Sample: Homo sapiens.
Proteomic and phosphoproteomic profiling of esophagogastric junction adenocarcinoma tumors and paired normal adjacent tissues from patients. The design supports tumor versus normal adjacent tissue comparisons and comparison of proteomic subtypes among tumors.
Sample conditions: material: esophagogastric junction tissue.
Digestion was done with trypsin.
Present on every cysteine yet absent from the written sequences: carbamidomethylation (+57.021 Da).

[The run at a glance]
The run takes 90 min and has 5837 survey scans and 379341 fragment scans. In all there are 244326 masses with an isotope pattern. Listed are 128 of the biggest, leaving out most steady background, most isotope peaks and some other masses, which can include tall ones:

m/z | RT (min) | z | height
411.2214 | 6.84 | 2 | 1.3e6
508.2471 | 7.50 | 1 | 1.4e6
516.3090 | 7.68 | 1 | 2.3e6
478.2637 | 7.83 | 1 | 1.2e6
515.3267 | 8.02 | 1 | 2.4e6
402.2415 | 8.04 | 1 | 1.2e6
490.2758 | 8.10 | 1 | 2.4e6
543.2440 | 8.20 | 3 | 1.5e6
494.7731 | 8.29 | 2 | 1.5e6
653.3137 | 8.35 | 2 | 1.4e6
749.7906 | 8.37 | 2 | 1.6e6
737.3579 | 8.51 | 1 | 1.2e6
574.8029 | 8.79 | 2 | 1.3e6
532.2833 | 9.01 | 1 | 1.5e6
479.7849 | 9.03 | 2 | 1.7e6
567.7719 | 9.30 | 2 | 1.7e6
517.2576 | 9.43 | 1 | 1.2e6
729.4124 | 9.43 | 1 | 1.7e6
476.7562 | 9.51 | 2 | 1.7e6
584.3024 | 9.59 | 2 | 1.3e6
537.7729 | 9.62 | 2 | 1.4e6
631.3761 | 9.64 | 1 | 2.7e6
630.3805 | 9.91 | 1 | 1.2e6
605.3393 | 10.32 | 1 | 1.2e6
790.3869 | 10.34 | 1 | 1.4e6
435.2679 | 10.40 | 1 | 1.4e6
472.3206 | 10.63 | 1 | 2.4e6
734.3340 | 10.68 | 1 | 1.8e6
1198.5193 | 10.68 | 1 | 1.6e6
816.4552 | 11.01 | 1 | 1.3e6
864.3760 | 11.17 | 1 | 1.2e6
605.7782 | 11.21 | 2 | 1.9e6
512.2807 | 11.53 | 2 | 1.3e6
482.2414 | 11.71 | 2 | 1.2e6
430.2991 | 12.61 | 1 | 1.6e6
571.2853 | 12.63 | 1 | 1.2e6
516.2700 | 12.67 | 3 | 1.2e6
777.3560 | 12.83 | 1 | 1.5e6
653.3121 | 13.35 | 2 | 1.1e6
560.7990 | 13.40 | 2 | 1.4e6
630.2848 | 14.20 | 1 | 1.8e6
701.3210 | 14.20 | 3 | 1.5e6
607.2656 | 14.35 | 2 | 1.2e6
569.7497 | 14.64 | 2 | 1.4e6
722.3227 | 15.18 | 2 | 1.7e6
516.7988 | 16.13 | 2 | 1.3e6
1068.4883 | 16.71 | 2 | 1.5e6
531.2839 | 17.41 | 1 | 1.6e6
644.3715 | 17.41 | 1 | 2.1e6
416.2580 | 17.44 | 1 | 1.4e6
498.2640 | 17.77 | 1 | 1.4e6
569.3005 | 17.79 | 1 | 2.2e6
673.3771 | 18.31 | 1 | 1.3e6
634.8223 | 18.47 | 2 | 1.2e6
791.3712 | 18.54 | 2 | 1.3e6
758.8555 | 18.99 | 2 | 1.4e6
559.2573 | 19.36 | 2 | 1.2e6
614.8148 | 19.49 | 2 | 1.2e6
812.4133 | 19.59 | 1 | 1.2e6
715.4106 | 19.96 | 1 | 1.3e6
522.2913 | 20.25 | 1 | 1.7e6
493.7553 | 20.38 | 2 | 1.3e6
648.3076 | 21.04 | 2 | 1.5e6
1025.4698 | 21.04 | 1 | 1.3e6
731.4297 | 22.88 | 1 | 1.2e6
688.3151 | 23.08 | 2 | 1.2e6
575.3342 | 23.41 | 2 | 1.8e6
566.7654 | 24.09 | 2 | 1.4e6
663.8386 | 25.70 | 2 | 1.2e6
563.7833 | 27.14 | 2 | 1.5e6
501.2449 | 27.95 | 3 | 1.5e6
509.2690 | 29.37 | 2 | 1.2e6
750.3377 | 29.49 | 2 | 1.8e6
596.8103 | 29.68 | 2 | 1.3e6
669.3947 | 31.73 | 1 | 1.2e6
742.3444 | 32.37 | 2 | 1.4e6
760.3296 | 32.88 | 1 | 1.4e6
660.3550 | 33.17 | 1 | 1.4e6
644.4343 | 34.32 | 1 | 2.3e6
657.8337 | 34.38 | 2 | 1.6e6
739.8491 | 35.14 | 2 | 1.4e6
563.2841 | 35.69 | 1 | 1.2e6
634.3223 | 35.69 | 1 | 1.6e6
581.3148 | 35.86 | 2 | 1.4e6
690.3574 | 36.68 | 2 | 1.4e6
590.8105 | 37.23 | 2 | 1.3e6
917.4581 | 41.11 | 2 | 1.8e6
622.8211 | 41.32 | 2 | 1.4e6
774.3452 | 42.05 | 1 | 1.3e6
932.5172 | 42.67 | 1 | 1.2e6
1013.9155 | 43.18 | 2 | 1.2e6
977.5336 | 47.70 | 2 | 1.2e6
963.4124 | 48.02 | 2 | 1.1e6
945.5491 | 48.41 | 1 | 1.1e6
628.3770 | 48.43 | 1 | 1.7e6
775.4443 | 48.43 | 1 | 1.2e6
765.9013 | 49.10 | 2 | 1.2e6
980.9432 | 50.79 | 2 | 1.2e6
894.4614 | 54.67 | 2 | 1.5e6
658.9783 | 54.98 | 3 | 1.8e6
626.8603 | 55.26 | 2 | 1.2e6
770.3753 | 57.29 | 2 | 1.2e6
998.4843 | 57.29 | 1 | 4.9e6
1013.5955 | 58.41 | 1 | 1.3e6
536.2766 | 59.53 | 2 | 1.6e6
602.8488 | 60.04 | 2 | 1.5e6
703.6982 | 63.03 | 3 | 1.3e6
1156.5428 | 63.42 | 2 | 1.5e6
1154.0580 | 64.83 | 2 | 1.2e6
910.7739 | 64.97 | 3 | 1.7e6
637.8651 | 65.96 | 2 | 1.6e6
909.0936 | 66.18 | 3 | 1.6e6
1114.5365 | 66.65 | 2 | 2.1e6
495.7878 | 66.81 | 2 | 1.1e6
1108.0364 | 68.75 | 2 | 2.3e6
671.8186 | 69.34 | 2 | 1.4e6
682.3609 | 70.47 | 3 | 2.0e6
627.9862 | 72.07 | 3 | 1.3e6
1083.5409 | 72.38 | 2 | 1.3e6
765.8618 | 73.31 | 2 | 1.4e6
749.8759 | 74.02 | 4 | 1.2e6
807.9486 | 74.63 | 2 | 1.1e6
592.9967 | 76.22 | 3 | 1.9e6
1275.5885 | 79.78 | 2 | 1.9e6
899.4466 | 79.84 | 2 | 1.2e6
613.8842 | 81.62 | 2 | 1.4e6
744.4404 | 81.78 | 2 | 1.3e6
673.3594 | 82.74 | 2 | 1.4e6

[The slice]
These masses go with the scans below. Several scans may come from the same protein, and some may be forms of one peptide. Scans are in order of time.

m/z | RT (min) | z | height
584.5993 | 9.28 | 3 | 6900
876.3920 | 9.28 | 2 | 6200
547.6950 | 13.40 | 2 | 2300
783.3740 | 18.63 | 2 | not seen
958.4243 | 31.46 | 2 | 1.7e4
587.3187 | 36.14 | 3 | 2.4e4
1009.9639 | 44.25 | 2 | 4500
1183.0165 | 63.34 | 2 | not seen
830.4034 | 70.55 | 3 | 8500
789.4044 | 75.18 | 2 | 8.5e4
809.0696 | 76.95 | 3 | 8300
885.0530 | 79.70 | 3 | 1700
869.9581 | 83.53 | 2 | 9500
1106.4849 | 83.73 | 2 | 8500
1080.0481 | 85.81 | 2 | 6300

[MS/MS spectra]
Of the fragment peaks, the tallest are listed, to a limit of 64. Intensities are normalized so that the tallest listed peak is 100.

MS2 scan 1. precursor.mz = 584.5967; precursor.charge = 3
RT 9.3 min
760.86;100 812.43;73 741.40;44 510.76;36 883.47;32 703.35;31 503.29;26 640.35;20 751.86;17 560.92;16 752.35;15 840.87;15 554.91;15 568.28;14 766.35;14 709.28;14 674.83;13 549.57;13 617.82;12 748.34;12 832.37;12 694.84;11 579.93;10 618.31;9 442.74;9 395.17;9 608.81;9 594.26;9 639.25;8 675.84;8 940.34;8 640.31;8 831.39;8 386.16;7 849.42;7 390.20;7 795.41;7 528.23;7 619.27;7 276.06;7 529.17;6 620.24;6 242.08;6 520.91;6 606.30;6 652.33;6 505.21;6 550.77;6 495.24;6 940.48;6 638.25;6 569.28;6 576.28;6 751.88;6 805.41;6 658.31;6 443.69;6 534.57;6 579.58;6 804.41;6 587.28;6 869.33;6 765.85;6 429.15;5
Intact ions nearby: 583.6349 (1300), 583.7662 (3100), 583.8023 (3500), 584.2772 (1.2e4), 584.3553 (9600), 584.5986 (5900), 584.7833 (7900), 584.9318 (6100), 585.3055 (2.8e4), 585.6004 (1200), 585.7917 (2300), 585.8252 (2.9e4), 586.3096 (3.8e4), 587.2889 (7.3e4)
First choice: ACDGNVDHAATHITNR 0.99
What each peak is:
760.86;100 [y14 2+] 812.43;73 [y7] 741.40;44 [y6] 510.76;36 [y9 2+] 883.47;32 [y8] 703.35;31 [y13 2+] 503.29;26 [y4] 640.35;20 [y5] 751.86;17 [y14-H2O 2+] 560.92;16 [y15 3+] 752.35;15 [y14-NH3 2+] 840.87;15 [y15 2+] 554.91;15 [none] 568.28;14 [y10 2+] 766.35;14 [none] 709.28;14 [none] 674.83;13 [y12 2+] 549.57;13 [none] 617.82;12 [y11 2+] 748.34;12 [none] 832.37;12 [y15-NH3 2+] 694.84;11 [y13-NH3 2+] 579.93;10 [none] 618.31;9 [none] 442.74;9 [none] 395.17;9 [int(DHAA)] 608.81;9 [y11-H2O 2+] 594.26;9 [none] 639.25;8 [none] 675.84;8 [none] 940.34;8 [b9] 640.31;8 [none] 831.39;8 [none] 386.16;7 [int(DGNV)] 849.42;7 [none] 390.20;7 [y3] 795.41;7 [y7-NH3] 528.23;7 [none] 619.27;7 [none] 276.06;7 [int(CD)] 529.17;6 [none] 620.24;6 [none] 242.08;6 [none] 520.91;6 [none] 606.30;6 [none] 652.33;6 [none] 505.21;6 [none] 550.77;6 [none] 495.24;6 [none] 940.48;6 [none] 638.25;6 [none] 569.28;6 [none] 576.28;6 [none] 751.88;6 [none] 805.41;6 [none] 658.31;6 [none] 443.69;6 [none] 534.57;6 [none] 579.58;6 [none] 804.41;6 [none] 587.28;6 [none] 869.33;6 [b8] 765.85;6 [none] 429.15;5 [none]

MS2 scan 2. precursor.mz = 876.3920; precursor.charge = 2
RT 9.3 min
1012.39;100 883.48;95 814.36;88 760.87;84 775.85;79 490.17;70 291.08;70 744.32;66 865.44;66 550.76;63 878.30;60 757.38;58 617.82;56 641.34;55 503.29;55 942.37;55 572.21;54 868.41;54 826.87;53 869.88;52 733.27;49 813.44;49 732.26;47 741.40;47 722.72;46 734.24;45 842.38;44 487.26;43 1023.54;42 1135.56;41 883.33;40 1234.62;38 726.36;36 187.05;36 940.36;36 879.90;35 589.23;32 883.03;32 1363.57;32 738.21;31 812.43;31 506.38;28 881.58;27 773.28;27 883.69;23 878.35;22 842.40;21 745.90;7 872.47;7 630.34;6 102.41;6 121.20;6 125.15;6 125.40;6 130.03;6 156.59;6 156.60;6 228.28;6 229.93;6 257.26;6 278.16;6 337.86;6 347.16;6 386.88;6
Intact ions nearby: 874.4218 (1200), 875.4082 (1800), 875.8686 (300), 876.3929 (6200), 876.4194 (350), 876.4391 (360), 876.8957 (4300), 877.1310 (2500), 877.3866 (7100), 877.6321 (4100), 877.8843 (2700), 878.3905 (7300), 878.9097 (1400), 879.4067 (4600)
The same neutral mass as scan 1, in a different charge state and at about the same time. Shared peaks include scan 1's b9, y4, y6, y7, y8, y11 2+ and y14 2+.
First choice: ACDGNVDHAATHITNR 0.99
What each peak is:
1012.39;100 [none] 883.48;95 [y8] 814.36;88 [none] 760.87;84 [y14 2+] 775.85;79 [none] 490.17;70 [none] 291.08;70 [none] 744.32;66 [none] 865.44;66 [none] 550.76;63 [none] 878.30;60 [none] 757.38;58 [none] 617.82;56 [y11 2+] 641.34;55 [none] 503.29;55 [y4] 942.37;55 [none] 572.21;54 [none] 868.41;54 [none] 826.87;53 [none] 869.88;52 [none] 733.27;49 [none] 813.44;49 [none] 732.26;47 [b7] 741.40;47 [y6] 722.72;46 [none] 734.24;45 [none] 842.38;44 [none] 487.26;43 [none] 1023.54;42 [none] 1135.56;41 [y10] 883.33;40 [none] 1234.62;38 [y11] 726.36;36 [none] 187.05;36 [none] 940.36;36 [b9] 879.90;35 [none] 589.23;32 [none] 883.03;32 [none] 1363.57;32 [none] 738.21;31 [none] 812.43;31 [y7] 506.38;28 [none] 881.58;27 [none] 773.28;27 [none] 883.69;23 [none] 878.35;22 [none] 842.40;21 [none] 745.90;7 [none] 872.47;7 [none] 630.34;6 [none] 102.41;6 [none] 121.20;6 [none] 125.15;6 [none] 125.40;6 [none] 130.03;6 [none] 156.59;6 [none] 156.60;6 [none] 228.28;6 [none] 229.93;6 [none] 257.26;6 [none] 278.16;6 [none] 337.86;6 [none] 347.16;6 [none] 386.88;6 [none]

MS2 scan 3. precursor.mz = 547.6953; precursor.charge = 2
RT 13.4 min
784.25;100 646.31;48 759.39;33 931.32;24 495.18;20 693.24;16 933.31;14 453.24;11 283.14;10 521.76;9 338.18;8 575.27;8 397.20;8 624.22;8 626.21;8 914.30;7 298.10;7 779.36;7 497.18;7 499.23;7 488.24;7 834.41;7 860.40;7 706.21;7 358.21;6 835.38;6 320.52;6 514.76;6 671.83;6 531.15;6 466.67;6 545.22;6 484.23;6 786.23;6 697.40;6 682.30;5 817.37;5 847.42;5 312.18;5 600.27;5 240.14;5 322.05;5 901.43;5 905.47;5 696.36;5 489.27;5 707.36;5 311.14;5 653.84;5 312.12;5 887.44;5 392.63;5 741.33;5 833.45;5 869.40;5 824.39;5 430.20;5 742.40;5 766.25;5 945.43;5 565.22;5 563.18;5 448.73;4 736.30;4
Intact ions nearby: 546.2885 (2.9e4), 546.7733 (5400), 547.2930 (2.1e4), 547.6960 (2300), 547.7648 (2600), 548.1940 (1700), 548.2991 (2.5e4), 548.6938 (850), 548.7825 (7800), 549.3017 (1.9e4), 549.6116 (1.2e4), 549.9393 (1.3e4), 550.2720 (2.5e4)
First choice: YFCECCR 0.95
What each peak is:
784.25;100 [y5] 646.31;48 [none] 759.39;33 [none] 931.32;24 [y6] 495.18;20 [y3] 693.24;16 [none] 933.31;14 [none] 453.24;11 [none] 283.14;10 [none] 521.76;9 [none] 338.18;8 [none] 575.27;8 [none] 397.20;8 [none] 624.22;8 [y4] 626.21;8 [none] 914.30;7 [none] 298.10;7 [none] 779.36;7 [none] 497.18;7 [none] 499.23;7 [none] 488.24;7 [none] 834.41;7 [none] 860.40;7 [none] 706.21;7 [none] 358.21;6 [none] 835.38;6 [none] 320.52;6 [none] 514.76;6 [none] 671.83;6 [none] 531.15;6 [none] 466.67;6 [none] 545.22;6 [none] 484.23;6 [none] 786.23;6 [none] 697.40;6 [none] 682.30;5 [none] 817.37;5 [none] 847.42;5 [none] 312.18;5 [none] 600.27;5 [none] 240.14;5 [none] 322.05;5 [none] 901.43;5 [none] 905.47;5 [none] 696.36;5 [none] 489.27;5 [none] 707.36;5 [none] 311.14;5 [b2] 653.84;5 [none] 312.12;5 [none] 887.44;5 [none] 392.63;5 [y5 2+] 741.33;5 [none] 833.45;5 [none] 869.40;5 [none] 824.39;5 [none] 430.20;5 [none] 742.40;5 [none] 766.25;5 [y5-H2O] 945.43;5 [none] 565.22;5 [none] 563.18;5 [none] 448.73;4 [none] 736.30;4 [none]

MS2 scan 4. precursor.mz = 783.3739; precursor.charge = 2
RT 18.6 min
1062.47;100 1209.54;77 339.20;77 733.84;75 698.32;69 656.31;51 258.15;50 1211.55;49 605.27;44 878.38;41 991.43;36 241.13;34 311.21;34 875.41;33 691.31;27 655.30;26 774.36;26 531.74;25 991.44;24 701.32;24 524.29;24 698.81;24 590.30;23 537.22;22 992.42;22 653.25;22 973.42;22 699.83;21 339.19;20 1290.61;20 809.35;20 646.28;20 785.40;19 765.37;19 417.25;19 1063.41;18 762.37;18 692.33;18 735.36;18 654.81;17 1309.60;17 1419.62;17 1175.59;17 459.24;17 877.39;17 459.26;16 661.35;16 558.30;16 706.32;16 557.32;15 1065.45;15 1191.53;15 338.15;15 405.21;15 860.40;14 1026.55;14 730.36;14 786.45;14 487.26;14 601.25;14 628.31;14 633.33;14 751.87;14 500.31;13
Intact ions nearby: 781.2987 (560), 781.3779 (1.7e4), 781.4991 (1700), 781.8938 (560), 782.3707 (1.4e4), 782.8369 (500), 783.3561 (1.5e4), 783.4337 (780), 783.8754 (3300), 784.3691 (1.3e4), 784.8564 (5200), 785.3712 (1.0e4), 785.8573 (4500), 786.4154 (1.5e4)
First choice: VASVFANADKGDDEK 0.99
What each peak is:
1062.47;100 [y10] 1209.54;77 [y11] 339.20;77 [b4-H2O] 733.84;75 [y14 2+] 698.32;69 [y13 2+] 656.31;51 [none] 258.15;50 [b3] 1211.55;49 [none] 605.27;44 [y11 2+] 878.38;41 [none] 991.43;36 [y9] 241.13;34 [none] 311.21;34 [none] 875.41;33 [b9] 691.31;27 [y6] 655.30;26 [none] 774.36;26 [precursor-H2O 2+] 531.74;25 [y10 2+] 991.44;24 [none] 701.32;24 [b14-H2O 2+] 524.29;24 [none] 698.81;24 [none] 590.30;23 [none] 537.22;22 [none] 992.42;22 [none] 653.25;22 [none] 973.42;22 [y9-H2O] 699.83;21 [none] 339.19;20 [none] 1290.61;20 [b13] 809.35;20 [none] 646.28;20 [y12-NH3 2+] 785.40;19 [none] 765.37;19 [none] 417.25;19 [none] 1063.41;18 [none] 762.37;18 [none] 692.33;18 [none] 735.36;18 [none] 654.81;17 [y12 2+] 1309.60;17 [none] 1419.62;17 [b14] 1175.59;17 [b12] 459.24;17 [none] 877.39;17 [y8] 459.26;16 [none] 661.35;16 [none] 558.30;16 [none] 706.32;16 [none] 557.32;15 [b6-H2O] 1065.45;15 [none] 1191.53;15 [y11-H2O] 338.15;15 [none] 405.21;15 [none] 860.40;14 [none] 1026.55;14 [none] 730.36;14 [none] 786.45;14 [none] 487.26;14 [none] 601.25;14 [none] 628.31;14 [none] 633.33;14 [none] 751.87;14 [none] 500.31;13 [none]

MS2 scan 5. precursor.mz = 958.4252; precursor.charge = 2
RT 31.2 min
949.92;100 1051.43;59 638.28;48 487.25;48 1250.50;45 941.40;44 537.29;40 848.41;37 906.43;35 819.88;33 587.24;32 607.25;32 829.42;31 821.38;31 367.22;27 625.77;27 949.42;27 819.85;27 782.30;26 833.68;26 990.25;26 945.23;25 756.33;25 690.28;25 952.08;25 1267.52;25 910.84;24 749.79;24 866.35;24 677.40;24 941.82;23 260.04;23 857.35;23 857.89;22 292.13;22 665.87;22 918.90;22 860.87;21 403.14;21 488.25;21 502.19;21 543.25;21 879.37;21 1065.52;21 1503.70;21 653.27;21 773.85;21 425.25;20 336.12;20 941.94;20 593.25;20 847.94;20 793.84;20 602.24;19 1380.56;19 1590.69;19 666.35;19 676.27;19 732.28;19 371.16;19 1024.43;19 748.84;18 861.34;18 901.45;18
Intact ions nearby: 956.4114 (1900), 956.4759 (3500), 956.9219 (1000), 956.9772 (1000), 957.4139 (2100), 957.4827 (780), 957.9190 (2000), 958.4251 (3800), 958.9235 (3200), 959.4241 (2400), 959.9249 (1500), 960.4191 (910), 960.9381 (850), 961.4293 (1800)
First choice: NYHSGNDVEAYEYLNK 0.90
What each peak is:
949.92;100 [precursor-NH3 2+] 1051.43;59 [none] 638.28;48 [none] 487.25;48 [none] 1250.50;45 [b11] 941.40;44 [none] 537.29;40 [none] 848.41;37 [none] 906.43;35 [none] 819.88;33 [y14 2+] 587.24;32 [none] 607.25;32 [none] 829.42;31 [y6] 821.38;31 [none] 367.22;27 [none] 625.77;27 [none] 949.42;27 [precursor-H2O 2+] 819.85;27 [b14-NH3 2+] 782.30;26 [none] 833.68;26 [none] 990.25;26 [none] 945.23;25 [none] 756.33;25 [none] 690.28;25 [b12 2+] 952.08;25 [none] 1267.52;25 [none] 910.84;24 [none] 749.79;24 [none] 866.35;24 [none] 677.40;24 [none] 941.82;23 [none] 260.04;23 [none] 857.35;23 [none] 857.89;22 [none] 292.13;22 [none] 665.87;22 [none] 918.90;22 [none] 860.87;21 [none] 403.14;21 [none] 488.25;21 [none] 502.19;21 [none] 543.25;21 [none] 879.37;21 [none] 1065.52;21 [none] 1503.70;21 [none] 653.27;21 [none] 773.85;21 [none] 425.25;20 [none] 336.12;20 [none] 941.94;20 [none] 593.25;20 [none] 847.94;20 [none] 793.84;20 [none] 602.24;19 [none] 1380.56;19 [none] 1590.69;19 [none] 666.35;19 [y5] 676.27;19 [none] 732.28;19 [none] 371.16;19 [none] 1024.43;19 [none] 748.84;18 [none] 861.34;18 [none] 901.45;18 [none]

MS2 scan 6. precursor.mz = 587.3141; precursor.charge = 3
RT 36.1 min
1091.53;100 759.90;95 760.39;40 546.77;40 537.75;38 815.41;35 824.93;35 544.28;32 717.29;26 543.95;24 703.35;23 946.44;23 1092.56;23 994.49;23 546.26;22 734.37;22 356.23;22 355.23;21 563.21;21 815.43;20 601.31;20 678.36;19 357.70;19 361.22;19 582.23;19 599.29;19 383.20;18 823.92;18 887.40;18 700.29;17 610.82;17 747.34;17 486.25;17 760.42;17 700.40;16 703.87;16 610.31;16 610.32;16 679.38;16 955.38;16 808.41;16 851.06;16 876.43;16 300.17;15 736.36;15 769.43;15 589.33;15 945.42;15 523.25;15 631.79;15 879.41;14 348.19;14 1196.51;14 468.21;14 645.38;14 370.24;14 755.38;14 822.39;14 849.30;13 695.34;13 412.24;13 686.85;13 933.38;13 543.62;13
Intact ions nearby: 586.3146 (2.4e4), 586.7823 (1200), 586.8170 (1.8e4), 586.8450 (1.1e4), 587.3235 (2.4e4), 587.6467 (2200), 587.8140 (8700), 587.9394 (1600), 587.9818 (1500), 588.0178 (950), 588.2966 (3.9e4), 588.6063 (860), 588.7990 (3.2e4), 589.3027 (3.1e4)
First choice: IQLWKPPYTDENKK 0.99
What each peak is:
1091.53;100 [y9] 759.90;95 [y12 2+] 760.39;40 [none] 546.77;40 [none] 537.75;38 [y9-NH3 2+] 815.41;35 [none] 824.93;35 [none] 544.28;32 [none] 717.29;26 [none] 543.95;24 [none] 703.35;23 [y11 2+] 946.44;23 [none] 1092.56;23 [none] 994.49;23 [y8] 546.26;22 [y9 2+] 734.37;22 [y6] 356.23;22 [none] 355.23;21 [b3] 563.21;21 [none] 815.43;20 [y13-NH3 2+] 601.31;20 [y10-H2O 2+] 678.36;19 [none] 357.70;19 [none] 361.22;19 [none] 582.23;19 [none] 599.29;19 [none] 383.20;18 [none] 823.92;18 [y13 2+] 887.40;18 [none] 700.29;17 [none] 610.82;17 [y10 2+ 13C] 747.34;17 [none] 486.25;17 [none] 760.42;17 [none] 700.40;16 [none] 703.87;16 [none] 610.31;16 [none] 610.32;16 [y10 2+] 679.38;16 [none] 955.38;16 [none] 808.41;16 [none] 851.06;16 [none] 876.43;16 [none] 300.17;15 [none] 736.36;15 [none] 769.43;15 [none] 589.33;15 [none] 945.42;15 [none] 523.25;15 [none] 631.79;15 [none] 879.41;14 [y7-H2O] 348.19;14 [none] 1196.51;14 [none] 468.21;14 [none] 645.38;14 [none] 370.24;14 [none] 755.38;14 [none] 822.39;14 [none] 849.30;13 [none] 695.34;13 [none] 412.24;13 [int(WKP)] 686.85;13 [none] 933.38;13 [none] 543.62;13 [none]

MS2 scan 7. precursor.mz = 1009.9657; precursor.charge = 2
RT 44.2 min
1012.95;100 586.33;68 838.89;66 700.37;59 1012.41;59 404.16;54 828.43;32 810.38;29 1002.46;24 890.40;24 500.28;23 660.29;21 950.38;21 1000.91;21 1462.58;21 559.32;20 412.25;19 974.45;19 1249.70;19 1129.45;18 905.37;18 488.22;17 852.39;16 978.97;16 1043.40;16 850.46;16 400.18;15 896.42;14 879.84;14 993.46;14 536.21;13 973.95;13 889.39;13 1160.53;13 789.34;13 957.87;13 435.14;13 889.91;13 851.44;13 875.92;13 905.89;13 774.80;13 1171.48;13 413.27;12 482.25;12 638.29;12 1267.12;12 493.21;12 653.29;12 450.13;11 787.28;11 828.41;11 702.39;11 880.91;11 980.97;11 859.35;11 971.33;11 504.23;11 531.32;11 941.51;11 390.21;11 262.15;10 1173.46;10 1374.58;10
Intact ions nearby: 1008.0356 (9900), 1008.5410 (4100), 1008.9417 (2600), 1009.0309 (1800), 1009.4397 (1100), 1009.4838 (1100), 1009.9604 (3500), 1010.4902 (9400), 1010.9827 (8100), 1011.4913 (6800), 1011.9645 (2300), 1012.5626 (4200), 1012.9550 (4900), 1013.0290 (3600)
First choice: NDIGPYECEIQNPVGASR 0.99
What each peak is:
1012.95;100 [none] 586.33;68 [y6] 838.89;66 [y15 2+] 700.37;59 [y7] 1012.41;59 [none] 404.16;54 [none] 828.43;32 [y8] 810.38;29 [y14 2+] 1002.46;24 [none] 890.40;24 [none] 500.28;23 [none] 660.29;21 [b6] 950.38;21 [none] 1000.91;21 [none] 1462.58;21 [none] 559.32;20 [none] 412.25;19 [none] 974.45;19 [none] 1249.70;19 [none] 1129.45;18 [none] 905.37;18 [none] 488.22;17 [none] 852.39;16 [none] 978.97;16 [none] 1043.40;16 [none] 850.46;16 [none] 400.18;15 [b4] 896.42;14 [none] 879.84;14 [none] 993.46;14 [none] 536.21;13 [none] 973.95;13 [none] 889.39;13 [none] 1160.53;13 [none] 789.34;13 [b7] 957.87;13 [none] 435.14;13 [none] 889.91;13 [none] 851.44;13 [none] 875.92;13 [none] 905.89;13 [none] 774.80;13 [none] 1171.48;13 [none] 413.27;12 [none] 482.25;12 [none] 638.29;12 [none] 1267.12;12 [none] 493.21;12 [none] 653.29;12 [none] 450.13;11 [none] 787.28;11 [none] 828.41;11 [none] 702.39;11 [none] 880.91;11 [none] 980.97;11 [none] 859.35;11 [none] 971.33;11 [none] 504.23;11 [none] 531.32;11 [none] 941.51;11 [y9] 390.21;11 [y4] 262.15;10 [y2] 1173.46;10 [none] 1374.58;10 [none]

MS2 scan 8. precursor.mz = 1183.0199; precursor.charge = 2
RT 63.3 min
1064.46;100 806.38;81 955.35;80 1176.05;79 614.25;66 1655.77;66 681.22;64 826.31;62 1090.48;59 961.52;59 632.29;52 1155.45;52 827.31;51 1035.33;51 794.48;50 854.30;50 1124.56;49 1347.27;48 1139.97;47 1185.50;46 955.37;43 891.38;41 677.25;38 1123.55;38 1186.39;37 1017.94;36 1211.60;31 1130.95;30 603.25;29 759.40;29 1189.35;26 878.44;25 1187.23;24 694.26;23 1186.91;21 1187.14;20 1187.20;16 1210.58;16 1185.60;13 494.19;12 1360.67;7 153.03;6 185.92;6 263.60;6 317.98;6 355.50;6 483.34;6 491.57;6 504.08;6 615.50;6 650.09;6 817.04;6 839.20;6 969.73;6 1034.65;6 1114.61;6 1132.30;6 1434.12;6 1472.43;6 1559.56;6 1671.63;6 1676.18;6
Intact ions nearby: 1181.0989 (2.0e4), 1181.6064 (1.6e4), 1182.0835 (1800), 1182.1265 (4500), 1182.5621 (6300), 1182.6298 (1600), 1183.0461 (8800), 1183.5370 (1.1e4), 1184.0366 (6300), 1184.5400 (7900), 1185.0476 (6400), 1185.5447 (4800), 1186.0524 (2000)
First choice: NAFACFDEEASGFIHEDHLR 0.90
What each peak is:
1064.46;100 [none] 806.38;81 [y6] 955.35;80 [none] 1176.05;79 [none] 614.25;66 [none] 1655.77;66 [none] 681.22;64 [none] 826.31;62 [b7] 1090.48;59 [y18 2+] 961.52;59 [none] 632.29;52 [none] 1155.45;52 [b10] 827.31;51 [none] 1035.33;51 [none] 794.48;50 [none] 854.30;50 [none] 1124.56;49 [y9 13C] 1347.27;48 [none] 1139.97;47 [none] 1185.50;46 [none] 955.37;43 [b8] 891.38;41 [none] 677.25;38 [none] 1123.55;38 [y9] 1186.39;37 [none] 1017.94;36 [none] 1211.60;31 [none] 1130.95;30 [none] 603.25;29 [none] 759.40;29 [none] 1189.35;26 [none] 878.44;25 [none] 1187.23;24 [none] 694.26;23 [b6-NH3] 1186.91;21 [none] 1187.14;20 [none] 1187.20;16 [none] 1210.58;16 [y10] 1185.60;13 [none] 494.19;12 [none] 1360.67;7 [none] 153.03;6 [none] 185.92;6 [none] 263.60;6 [none] 317.98;6 [none] 355.50;6 [none] 483.34;6 [none] 491.57;6 [none] 504.08;6 [none] 615.50;6 [none] 650.09;6 [none] 817.04;6 [none] 839.20;6 [none] 969.73;6 [none] 1034.65;6 [none] 1114.61;6 [none] 1132.30;6 [none] 1434.12;6 [none] 1472.43;6 [none] 1559.56;6 [none] 1671.63;6 [none] 1676.18;6 [none]

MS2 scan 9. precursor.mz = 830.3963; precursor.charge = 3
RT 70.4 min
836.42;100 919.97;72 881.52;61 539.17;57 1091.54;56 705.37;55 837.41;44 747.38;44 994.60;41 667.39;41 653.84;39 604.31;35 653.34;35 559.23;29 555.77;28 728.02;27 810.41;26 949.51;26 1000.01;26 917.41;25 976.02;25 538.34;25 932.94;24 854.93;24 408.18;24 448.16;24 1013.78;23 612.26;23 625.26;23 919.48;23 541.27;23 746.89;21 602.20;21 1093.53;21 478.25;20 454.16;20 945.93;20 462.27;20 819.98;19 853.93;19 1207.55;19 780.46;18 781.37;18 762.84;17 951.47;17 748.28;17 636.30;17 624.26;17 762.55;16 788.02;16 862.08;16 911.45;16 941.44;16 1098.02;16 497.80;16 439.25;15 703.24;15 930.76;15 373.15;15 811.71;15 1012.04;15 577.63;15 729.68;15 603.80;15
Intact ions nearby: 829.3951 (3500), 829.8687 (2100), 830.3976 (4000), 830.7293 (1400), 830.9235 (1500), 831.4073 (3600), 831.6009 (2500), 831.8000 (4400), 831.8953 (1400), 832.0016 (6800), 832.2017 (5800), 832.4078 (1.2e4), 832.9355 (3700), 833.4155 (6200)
First choice: FCCAIEDQDNELITLEIIHR 0.90
What each peak is:
836.42;100 [none] 919.97;72 [none] 881.52;61 [y7] 539.17;57 [b4] 1091.54;56 [y18 2+] 705.37;55 [none] 837.41;44 [none] 747.38;44 [none] 994.60;41 [y8] 667.39;41 [y5] 653.84;39 [none] 604.31;35 [none] 653.34;35 [none] 559.23;29 [none] 555.77;28 [none] 728.02;27 [y18 3+] 810.41;26 [none] 949.51;26 [none] 1000.01;26 [none] 917.41;25 [none] 976.02;25 [y16 2+] 538.34;25 [y4] 932.94;24 [none] 854.93;24 [y14 2+] 408.18;24 [none] 448.16;24 [none] 1013.78;23 [none] 612.26;23 [none] 625.26;23 [none] 919.48;23 [y15 2+] 541.27;23 [none] 746.89;21 [none] 602.20;21 [none] 1093.53;21 [none] 478.25;20 [none] 454.16;20 [none] 945.93;20 [none] 462.27;20 [none] 819.98;19 [none] 853.93;19 [none] 1207.55;19 [none] 780.46;18 [y6] 781.37;18 [y19 3+] 762.84;17 [none] 951.47;17 [none] 748.28;17 [none] 636.30;17 [none] 624.26;17 [none] 762.55;16 [none] 788.02;16 [none] 862.08;16 [none] 911.45;16 [none] 941.44;16 [none] 1098.02;16 [none] 497.80;16 [y8 2+] 439.25;15 [none] 703.24;15 [none] 930.76;15 [none] 373.15;15 [none] 811.71;15 [none] 1012.04;15 [none] 577.63;15 [none] 729.68;15 [none] 603.80;15 [none]

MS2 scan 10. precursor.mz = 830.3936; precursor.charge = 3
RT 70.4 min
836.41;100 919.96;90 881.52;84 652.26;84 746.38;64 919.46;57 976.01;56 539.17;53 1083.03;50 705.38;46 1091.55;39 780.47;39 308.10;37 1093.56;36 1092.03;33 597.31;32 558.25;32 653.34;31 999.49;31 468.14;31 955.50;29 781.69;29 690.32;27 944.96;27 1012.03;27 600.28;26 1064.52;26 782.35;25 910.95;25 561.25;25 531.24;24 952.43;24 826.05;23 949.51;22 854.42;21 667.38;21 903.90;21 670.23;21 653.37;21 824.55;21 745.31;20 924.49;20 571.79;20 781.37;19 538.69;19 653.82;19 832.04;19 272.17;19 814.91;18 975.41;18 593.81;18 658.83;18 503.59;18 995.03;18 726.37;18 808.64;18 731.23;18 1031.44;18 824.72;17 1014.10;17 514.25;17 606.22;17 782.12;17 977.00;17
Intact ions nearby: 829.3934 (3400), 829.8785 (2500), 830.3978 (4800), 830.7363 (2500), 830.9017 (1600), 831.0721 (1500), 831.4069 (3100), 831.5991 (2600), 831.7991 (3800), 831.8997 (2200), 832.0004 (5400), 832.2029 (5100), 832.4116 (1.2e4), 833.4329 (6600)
The same precursor as scan 9 and at about the same time. Recurring here: scan 9's b4, y5, y6, y7, y15 2+, y16 2+, y18 2+ and y19 3+.
First choice: FCCAIEDQDNELITLEIIHR 0.90
What each peak is:
836.41;100 [none] 919.96;90 [y15 2+ 13C] 881.52;84 [y7] 652.26;84 [b5] 746.38;64 [none] 919.46;57 [y15 2+] 976.01;56 [y16 2+] 539.17;53 [b4] 1083.03;50 [y18-NH3 2+] 705.38;46 [none] 1091.55;39 [y18 2+] 780.47;39 [y6] 308.10;37 [b2] 1093.56;36 [none] 1092.03;33 [none] 597.31;32 [none] 558.25;32 [none] 653.34;31 [none] 999.49;31 [none] 468.14;31 [b3] 955.50;29 [none] 781.69;29 [none] 690.32;27 [none] 944.96;27 [none] 1012.03;27 [none] 600.28;26 [none] 1064.52;26 [none] 782.35;25 [none] 910.95;25 [y15-NH3 2+] 561.25;25 [none] 531.24;24 [none] 952.43;24 [none] 826.05;23 [none] 949.51;22 [none] 854.42;21 [none] 667.38;21 [y5] 903.90;21 [none] 670.23;21 [none] 653.37;21 [none] 824.55;21 [none] 745.31;20 [none] 924.49;20 [none] 571.79;20 [none] 781.37;19 [y19 3+] 538.69;19 [none] 653.82;19 [none] 832.04;19 [none] 272.17;19 [none] 814.91;18 [none] 975.41;18 [none] 593.81;18 [none] 658.83;18 [none] 503.59;18 [none] 995.03;18 [none] 726.37;18 [none] 808.64;18 [none] 731.23;18 [none] 1031.44;18 [none] 824.72;17 [precursor-NH3 3+] 1014.10;17 [none] 514.25;17 [none] 606.22;17 [none] 782.12;17 [none] 977.00;17 [none]

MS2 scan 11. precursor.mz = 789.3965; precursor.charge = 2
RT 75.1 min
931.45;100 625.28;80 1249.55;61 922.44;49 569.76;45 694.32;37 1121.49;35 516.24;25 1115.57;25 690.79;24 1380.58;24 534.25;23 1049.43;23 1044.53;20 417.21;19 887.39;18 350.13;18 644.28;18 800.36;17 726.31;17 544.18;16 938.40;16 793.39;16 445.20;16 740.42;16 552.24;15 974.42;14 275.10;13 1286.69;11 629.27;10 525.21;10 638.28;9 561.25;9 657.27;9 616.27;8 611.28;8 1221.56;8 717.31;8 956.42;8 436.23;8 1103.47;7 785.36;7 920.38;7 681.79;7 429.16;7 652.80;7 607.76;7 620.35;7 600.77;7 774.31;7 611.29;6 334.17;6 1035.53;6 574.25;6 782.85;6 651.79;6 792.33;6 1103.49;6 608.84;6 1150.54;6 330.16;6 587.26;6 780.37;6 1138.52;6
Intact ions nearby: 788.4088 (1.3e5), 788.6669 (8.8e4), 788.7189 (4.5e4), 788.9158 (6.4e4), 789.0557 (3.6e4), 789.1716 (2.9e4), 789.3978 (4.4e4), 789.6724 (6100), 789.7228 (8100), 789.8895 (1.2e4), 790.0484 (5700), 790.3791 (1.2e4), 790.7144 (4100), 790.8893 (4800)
First choice: EYGIALPCLLDADK 0.90
What each peak is:
931.45;100 [y8] 625.28;80 [none] 1249.55;61 [none] 922.44;49 [none] 569.76;45 [none] 694.32;37 [none] 1121.49;35 [none] 516.24;25 [b5-H2O] 1115.57;25 [y10] 690.79;24 [none] 1380.58;24 [none] 534.25;23 [b5] 1049.43;23 [none] 1044.53;20 [y9] 417.21;19 [none] 887.39;18 [none] 350.13;18 [b3] 644.28;18 [none] 800.36;17 [none] 726.31;17 [none] 544.18;16 [none] 938.40;16 [none] 793.39;16 [none] 445.20;16 [b4-H2O] 740.42;16 [none] 552.24;15 [none] 974.42;14 [none] 275.10;13 [b2-H2O] 1286.69;11 [none] 629.27;10 [none] 525.21;10 [none] 638.28;9 [none] 561.25;9 [none] 657.27;9 [none] 616.27;8 [none] 611.28;8 [none] 1221.56;8 [none] 717.31;8 [none] 956.42;8 [none] 436.23;8 [none] 1103.47;7 [none] 785.36;7 [none] 920.38;7 [none] 681.79;7 [none] 429.16;7 [none] 652.80;7 [none] 607.76;7 [none] 620.35;7 [none] 600.77;7 [none] 774.31;7 [none] 611.29;6 [none] 334.17;6 [int(YGI)] 1035.53;6 [none] 574.25;6 [none] 782.85;6 [none] 651.79;6 [none] 792.33;6 [none] 1103.49;6 [none] 608.84;6 [none] 1150.54;6 [none] 330.16;6 [none] 587.26;6 [none] 780.37;6 [none] 1138.52;6 [none]

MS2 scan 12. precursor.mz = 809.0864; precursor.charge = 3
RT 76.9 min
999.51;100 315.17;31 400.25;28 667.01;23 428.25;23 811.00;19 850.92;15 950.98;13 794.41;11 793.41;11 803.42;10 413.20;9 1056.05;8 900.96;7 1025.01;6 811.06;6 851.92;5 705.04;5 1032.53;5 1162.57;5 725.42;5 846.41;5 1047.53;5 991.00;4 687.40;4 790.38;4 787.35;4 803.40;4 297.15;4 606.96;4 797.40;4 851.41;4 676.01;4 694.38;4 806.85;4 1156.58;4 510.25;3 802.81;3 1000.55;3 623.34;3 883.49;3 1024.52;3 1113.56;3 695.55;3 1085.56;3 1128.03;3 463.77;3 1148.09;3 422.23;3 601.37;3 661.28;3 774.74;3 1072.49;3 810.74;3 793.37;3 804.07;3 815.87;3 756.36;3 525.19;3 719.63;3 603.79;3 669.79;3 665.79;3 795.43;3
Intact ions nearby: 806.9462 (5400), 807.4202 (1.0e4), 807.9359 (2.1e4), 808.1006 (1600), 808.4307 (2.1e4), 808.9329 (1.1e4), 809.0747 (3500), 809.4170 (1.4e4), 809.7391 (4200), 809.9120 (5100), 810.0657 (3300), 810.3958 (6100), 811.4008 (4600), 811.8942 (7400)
First choice: LSNLPTVDPIAVCHELYNTIR 0.90
What each peak is:
999.51;100 [y17 2+] 315.17;31 [b3] 400.25;28 [a4] 667.01;23 [none] 428.25;23 [b4] 811.00;19 [none] 850.92;15 [y14 2+] 950.98;13 [y16 2+] 794.41;11 [none] 793.41;11 [y13 2+] 803.42;10 [precursor-NH3 3+] 413.20;9 [int(PTVD)] 1056.05;8 [y18 2+] 900.96;7 [none] 1025.01;6 [none] 811.06;6 [none] 851.92;5 [none] 705.04;5 [none] 1032.53;5 [none] 1162.57;5 [none] 725.42;5 [b7] 846.41;5 [none] 1047.53;5 [y18-NH3 2+] 991.00;4 [y17-NH3 2+] 687.40;4 [none] 790.38;4 [none] 787.35;4 [none] 803.40;4 [none] 297.15;4 [none] 606.96;4 [none] 797.40;4 [none] 851.41;4 [none] 676.01;4 [none] 694.38;4 [none] 806.85;4 [none] 1156.58;4 [y20 2+] 510.25;3 [none] 802.81;3 [none] 1000.55;3 [none] 623.34;3 [int(PTVDPI)] 883.49;3 [none] 1024.52;3 [none] 1113.56;3 [none] 695.55;3 [none] 1085.56;3 [none] 1128.03;3 [none] 463.77;3 [none] 1148.09;3 [y20-NH3 2+] 422.23;3 [none] 601.37;3 [none] 661.28;3 [none] 774.74;3 [none] 1072.49;3 [none] 810.74;3 [none] 793.37;3 [none] 804.07;3 [none] 815.87;3 [none] 756.36;3 [none] 525.19;3 [none] 719.63;3 [none] 603.79;3 [none] 669.79;3 [none] 665.79;3 [none] 795.43;3 [none]

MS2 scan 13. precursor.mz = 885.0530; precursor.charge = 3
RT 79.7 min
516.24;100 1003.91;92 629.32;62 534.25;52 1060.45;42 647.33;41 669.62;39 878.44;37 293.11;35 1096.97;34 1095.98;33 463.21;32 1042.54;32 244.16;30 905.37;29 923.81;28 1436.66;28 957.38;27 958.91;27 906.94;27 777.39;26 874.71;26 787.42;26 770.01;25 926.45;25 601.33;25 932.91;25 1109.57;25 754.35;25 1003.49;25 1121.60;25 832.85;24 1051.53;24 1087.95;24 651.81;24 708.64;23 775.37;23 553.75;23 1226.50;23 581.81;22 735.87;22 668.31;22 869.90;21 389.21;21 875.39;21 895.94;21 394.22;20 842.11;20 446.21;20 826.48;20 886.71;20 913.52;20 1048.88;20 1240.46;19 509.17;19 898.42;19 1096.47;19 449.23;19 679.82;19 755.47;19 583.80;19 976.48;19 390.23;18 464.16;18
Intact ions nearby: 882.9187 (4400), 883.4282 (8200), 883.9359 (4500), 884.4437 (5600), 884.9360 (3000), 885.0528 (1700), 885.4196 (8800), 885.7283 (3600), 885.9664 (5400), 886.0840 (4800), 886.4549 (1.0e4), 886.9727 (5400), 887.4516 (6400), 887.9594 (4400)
First choice: EYGIALPCLLDADKYFCECCR 0.90
What each peak is:
516.24;100 [b5-H2O] 1003.91;92 [y15 2+] 629.32;62 [b6-H2O] 534.25;52 [b5] 1060.45;42 [y16 2+] 647.33;41 [b6] 669.62;39 [none] 878.44;37 [none] 293.11;35 [b2] 1096.97;34 [none] 1095.98;33 [y17 2+] 463.21;32 [b4] 1042.54;32 [none] 244.16;30 [none] 905.37;29 [none] 923.81;28 [none] 1436.66;28 [none] 957.38;27 [none] 958.91;27 [none] 906.94;27 [none] 777.39;26 [none] 874.71;26 [none] 787.42;26 [none] 770.01;25 [none] 926.45;25 [b16-H2O 2+] 601.33;25 [none] 932.91;25 [none] 1109.57;25 [none] 754.35;25 [none] 1003.49;25 [none] 1121.60;25 [none] 832.85;24 [none] 1051.53;24 [none] 1087.95;24 [none] 651.81;24 [none] 708.64;23 [none] 775.37;23 [none] 553.75;23 [none] 1226.50;23 [none] 581.81;22 [none] 735.87;22 [none] 668.31;22 [none] 869.90;21 [none] 389.21;21 [none] 875.39;21 [y13 2+] 895.94;21 [none] 394.22;20 [none] 842.11;20 [none] 446.21;20 [none] 826.48;20 [none] 886.71;20 [none] 913.52;20 [none] 1048.88;20 [none] 1240.46;19 [none] 509.17;19 [none] 898.42;19 [none] 1096.47;19 [none] 449.23;19 [none] 679.82;19 [none] 755.47;19 [none] 583.80;19 [none] 976.48;19 [none] 390.23;18 [none] 464.16;18 [none]

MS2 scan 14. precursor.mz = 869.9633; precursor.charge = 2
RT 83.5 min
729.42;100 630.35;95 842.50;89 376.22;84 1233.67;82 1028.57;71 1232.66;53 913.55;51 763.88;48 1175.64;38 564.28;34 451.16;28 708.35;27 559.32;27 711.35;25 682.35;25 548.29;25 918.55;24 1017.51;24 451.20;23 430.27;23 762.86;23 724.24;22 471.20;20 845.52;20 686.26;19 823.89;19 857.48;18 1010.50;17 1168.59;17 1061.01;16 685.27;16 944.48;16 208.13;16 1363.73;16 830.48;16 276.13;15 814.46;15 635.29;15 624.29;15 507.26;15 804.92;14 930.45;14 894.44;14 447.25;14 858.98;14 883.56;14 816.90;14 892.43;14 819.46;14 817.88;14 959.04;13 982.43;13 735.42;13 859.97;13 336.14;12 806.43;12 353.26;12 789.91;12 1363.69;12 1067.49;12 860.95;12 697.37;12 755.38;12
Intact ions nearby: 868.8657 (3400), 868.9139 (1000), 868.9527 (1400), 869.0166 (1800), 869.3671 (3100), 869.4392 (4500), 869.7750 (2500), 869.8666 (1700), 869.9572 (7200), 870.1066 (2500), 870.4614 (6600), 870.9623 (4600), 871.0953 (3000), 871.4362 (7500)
First choice: LVYMGFDALVAEAALR 0.99
What each peak is:
729.42;100 [y7] 630.35;95 [y6] 842.50;89 [y8] 376.22;84 [b3] 1233.67;82 [none] 1028.57;71 [y10] 1232.66;53 [y12] 913.55;51 [y9] 763.88;48 [y14 2+] 1175.64;38 [y11] 564.28;34 [b5] 451.16;28 [int(MGFD)] 708.35;27 [none] 559.32;27 [y5] 711.35;25 [b6] 682.35;25 [y13 2+] 548.29;25 [none] 918.55;24 [none] 1017.51;24 [none] 451.20;23 [int(VYMG)] 430.27;23 [y4] 762.86;23 [none] 724.24;22 [none] 471.20;20 [none] 845.52;20 [none] 686.26;19 [none] 823.89;19 [none] 857.48;18 [none] 1010.50;17 [b9] 1168.59;17 [none] 1061.01;16 [none] 685.27;16 [none] 944.48;16 [none] 208.13;16 [none] 1363.73;16 [none] 830.48;16 [none] 276.13;15 [none] 814.46;15 [none] 635.29;15 [none] 624.29;15 [none] 507.26;15 [b4] 804.92;14 [y15-NH3 2+] 930.45;14 [none] 894.44;14 [none] 447.25;14 [none] 858.98;14 [none] 883.56;14 [none] 816.90;14 [none] 892.43;14 [none] 819.46;14 [none] 817.88;14 [none] 959.04;13 [none] 982.43;13 [none] 735.42;13 [none] 859.97;13 [none] 336.14;12 [int(MGF)] 806.43;12 [none] 353.26;12 [none] 789.91;12 [none] 1363.69;12 [y13] 1067.49;12 [none] 860.95;12 [precursor-H2O 2+] 697.37;12 [none] 755.38;12 [y14-NH3 2+]

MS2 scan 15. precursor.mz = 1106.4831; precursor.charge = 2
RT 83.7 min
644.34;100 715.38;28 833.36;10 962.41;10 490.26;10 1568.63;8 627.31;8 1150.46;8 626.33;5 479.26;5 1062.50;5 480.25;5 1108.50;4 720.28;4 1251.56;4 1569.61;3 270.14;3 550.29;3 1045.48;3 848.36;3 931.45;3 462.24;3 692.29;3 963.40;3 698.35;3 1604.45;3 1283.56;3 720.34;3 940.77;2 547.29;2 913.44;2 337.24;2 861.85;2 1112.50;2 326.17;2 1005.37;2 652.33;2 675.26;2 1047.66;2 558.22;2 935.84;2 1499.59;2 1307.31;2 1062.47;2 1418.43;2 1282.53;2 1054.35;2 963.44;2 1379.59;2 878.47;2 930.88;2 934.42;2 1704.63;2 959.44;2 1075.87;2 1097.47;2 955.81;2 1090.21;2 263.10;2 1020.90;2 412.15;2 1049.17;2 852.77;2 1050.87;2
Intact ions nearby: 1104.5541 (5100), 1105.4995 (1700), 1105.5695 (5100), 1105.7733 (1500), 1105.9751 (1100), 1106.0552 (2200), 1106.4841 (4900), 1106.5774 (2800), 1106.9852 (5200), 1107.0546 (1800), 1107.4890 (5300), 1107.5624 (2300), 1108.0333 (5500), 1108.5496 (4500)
First choice: NPTDEYLEGMMSEAPGPINF 0.90
What each peak is:
644.34;100 [y6] 715.38;28 [y7] 833.36;10 [b7] 962.41;10 [b8] 490.26;10 [y4] 1568.63;8 [b14] 627.31;8 [y6-NH3] 1150.46;8 [b10] 626.33;5 [none] 479.26;5 [none] 1062.50;5 [y10] 480.25;5 [none] 1108.50;4 [none] 720.28;4 [b6] 1251.56;4 [none] 1569.61;3 [none] 270.14;3 [none] 550.29;3 [none] 1045.48;3 [y10-NH3] 848.36;3 [none] 931.45;3 [y9] 462.24;3 [none] 692.29;3 [none] 963.40;3 [none] 698.35;3 [y7-NH3] 1604.45;3 [none] 1283.56;3 [none] 720.34;3 [none] 940.77;2 [none] 547.29;2 [y5] 913.44;2 [y9-H2O] 337.24;2 [none] 861.85;2 [none] 1112.50;2 [none] 326.17;2 [none] 1005.37;2 [none] 652.33;2 [none] 675.26;2 [none] 1047.66;2 [none] 558.22;2 [none] 935.84;2 [none] 1499.59;2 [none] 1307.31;2 [none] 1062.47;2 [none] 1418.43;2 [none] 1282.53;2 [none] 1054.35;2 [none] 963.44;2 [none] 1379.59;2 [y13] 878.47;2 [none] 930.88;2 [none] 934.42;2 [a8] 1704.63;2 [none] 959.44;2 [none] 1075.87;2 [none] 1097.47;2 [precursor-H2O 2+] 955.81;2 [none] 1090.21;2 [none] 263.10;2 [y2-NH3] 1020.90;2 [none] 412.15;2 [none] 1049.17;2 [none] 852.77;2 [none] 1050.87;2 [none]

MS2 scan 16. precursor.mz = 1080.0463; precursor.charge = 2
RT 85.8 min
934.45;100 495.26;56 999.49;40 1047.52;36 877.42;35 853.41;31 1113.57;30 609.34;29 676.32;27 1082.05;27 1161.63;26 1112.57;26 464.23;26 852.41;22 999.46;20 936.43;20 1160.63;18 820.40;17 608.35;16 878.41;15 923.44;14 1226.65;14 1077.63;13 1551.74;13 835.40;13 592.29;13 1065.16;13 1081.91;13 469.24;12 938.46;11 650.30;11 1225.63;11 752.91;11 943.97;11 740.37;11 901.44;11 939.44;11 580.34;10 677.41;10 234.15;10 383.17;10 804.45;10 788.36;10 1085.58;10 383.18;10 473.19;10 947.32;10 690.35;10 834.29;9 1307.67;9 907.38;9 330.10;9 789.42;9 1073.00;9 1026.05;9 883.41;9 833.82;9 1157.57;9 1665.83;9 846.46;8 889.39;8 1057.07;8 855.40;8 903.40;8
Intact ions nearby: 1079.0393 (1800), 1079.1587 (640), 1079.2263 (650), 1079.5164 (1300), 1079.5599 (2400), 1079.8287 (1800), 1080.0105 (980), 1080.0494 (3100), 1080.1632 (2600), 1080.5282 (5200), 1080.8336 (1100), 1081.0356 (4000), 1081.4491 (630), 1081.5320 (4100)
First choice: AYFILDEFLLGGEVQETSK 0.99
What each peak is:
934.45;100 [y9] 495.26;56 [b4] 999.49;40 [b8] 1047.52;36 [y10] 877.42;35 [y8] 853.41;31 [none] 1113.57;30 [b9 13C] 609.34;29 [none] 676.32;27 [none] 1082.05;27 [none] 1161.63;26 [none] 1112.57;26 [b9] 464.23;26 [y4] 852.41;22 [b7] 999.46;20 [none] 936.43;20 [none] 1160.63;18 [y11] 820.40;17 [y7] 608.35;16 [b5] 878.41;15 [none] 923.44;14 [none] 1226.65;14 [none] 1077.63;13 [none] 1551.74;13 [y14] 835.40;13 [none] 592.29;13 [y5] 1065.16;13 [none] 1081.91;13 [none] 469.24;12 [none] 938.46;11 [none] 650.30;11 [none] 1225.63;11 [b10] 752.91;11 [none] 943.97;11 [none] 740.37;11 [none] 901.44;11 [none] 939.44;11 [none] 580.34;10 [none] 677.41;10 [none] 234.15;10 [none] 383.17;10 [none] 804.45;10 [none] 788.36;10 [none] 1085.58;10 [none] 383.18;10 [none] 473.19;10 [none] 947.32;10 [none] 690.35;10 [none] 834.29;9 [none] 1307.67;9 [y12] 907.38;9 [none] 330.10;9 [none] 789.42;9 [none] 1073.00;9 [none] 1026.05;9 [none] 883.41;9 [none] 833.82;9 [none] 1157.57;9 [none] 1665.83;9 [none] 846.46;8 [none] 889.39;8 [none] 1057.07;8 [none] 855.40;8 [none] 903.40;8 [none]

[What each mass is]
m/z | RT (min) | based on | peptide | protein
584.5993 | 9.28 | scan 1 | ACDGNVDHAATHITNR | NUB1
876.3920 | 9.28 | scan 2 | ACDGNVDHAATHITNR | NUB1
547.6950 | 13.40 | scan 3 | YFCECCR | NUB1
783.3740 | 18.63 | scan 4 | VASVFANADKGDDEK | PBRM1
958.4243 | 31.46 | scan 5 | NYHSGNDVEAYEYLNK | NUB1
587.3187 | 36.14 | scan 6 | IQLWKPPYTDENKK | NUB1
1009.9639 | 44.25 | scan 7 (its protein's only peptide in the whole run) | NDIGPYECEIQNPVGASR | CEACAM7 (rests on one peptide)
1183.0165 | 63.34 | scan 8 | NAFACFDEEASGFIHEDHLR | MYL9
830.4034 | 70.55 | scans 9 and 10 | FCCAIEDQDNELITLEIIHR | AP1S2
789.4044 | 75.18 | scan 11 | EYGIALPCLLDADK | NUB1
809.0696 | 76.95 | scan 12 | LSNLPTVDPIAVCHELYNTIR | PBRM1
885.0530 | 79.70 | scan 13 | EYGIALPCLLDADKYFCECCR | NUB1
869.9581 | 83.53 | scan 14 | LVYMGFDALVAEAALR | NUB1
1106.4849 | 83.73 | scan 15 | NPTDEYLEGMMSEAPGPINF | MYL9
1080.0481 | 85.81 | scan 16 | AYFILDEFLLGGEVQETSK | AP1S2

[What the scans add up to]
- Scans 1, 2, 3, 5, 6, 11, 13 and 14: 7 peptides of NEDD8 ultimate buster 1 (NUB1, Q9Y5A7). These scans cover residues 20-33, 251-271, 350-365, 399-414 and 498-513 of its 615 residues.
- Scans 4 and 12: 2 peptides of Protein polybromo-1 (PBRM1, Q86U86). These scans cover residues 38-58 and 1097-1111 of its 1689 residues.
- Scans 8 and 15: 2 peptides of Myosin regulatory light polypeptide 9 (MYL9, P24844). These scans cover residues 64-83 and 105-124 of its 172 residues.
- Scans 9, 10 and 16: 2 peptides of AP-1 complex subunit sigma-2 (AP1S2, P56377). These scans cover residues 66-85 and 109-127 of its 157 residues.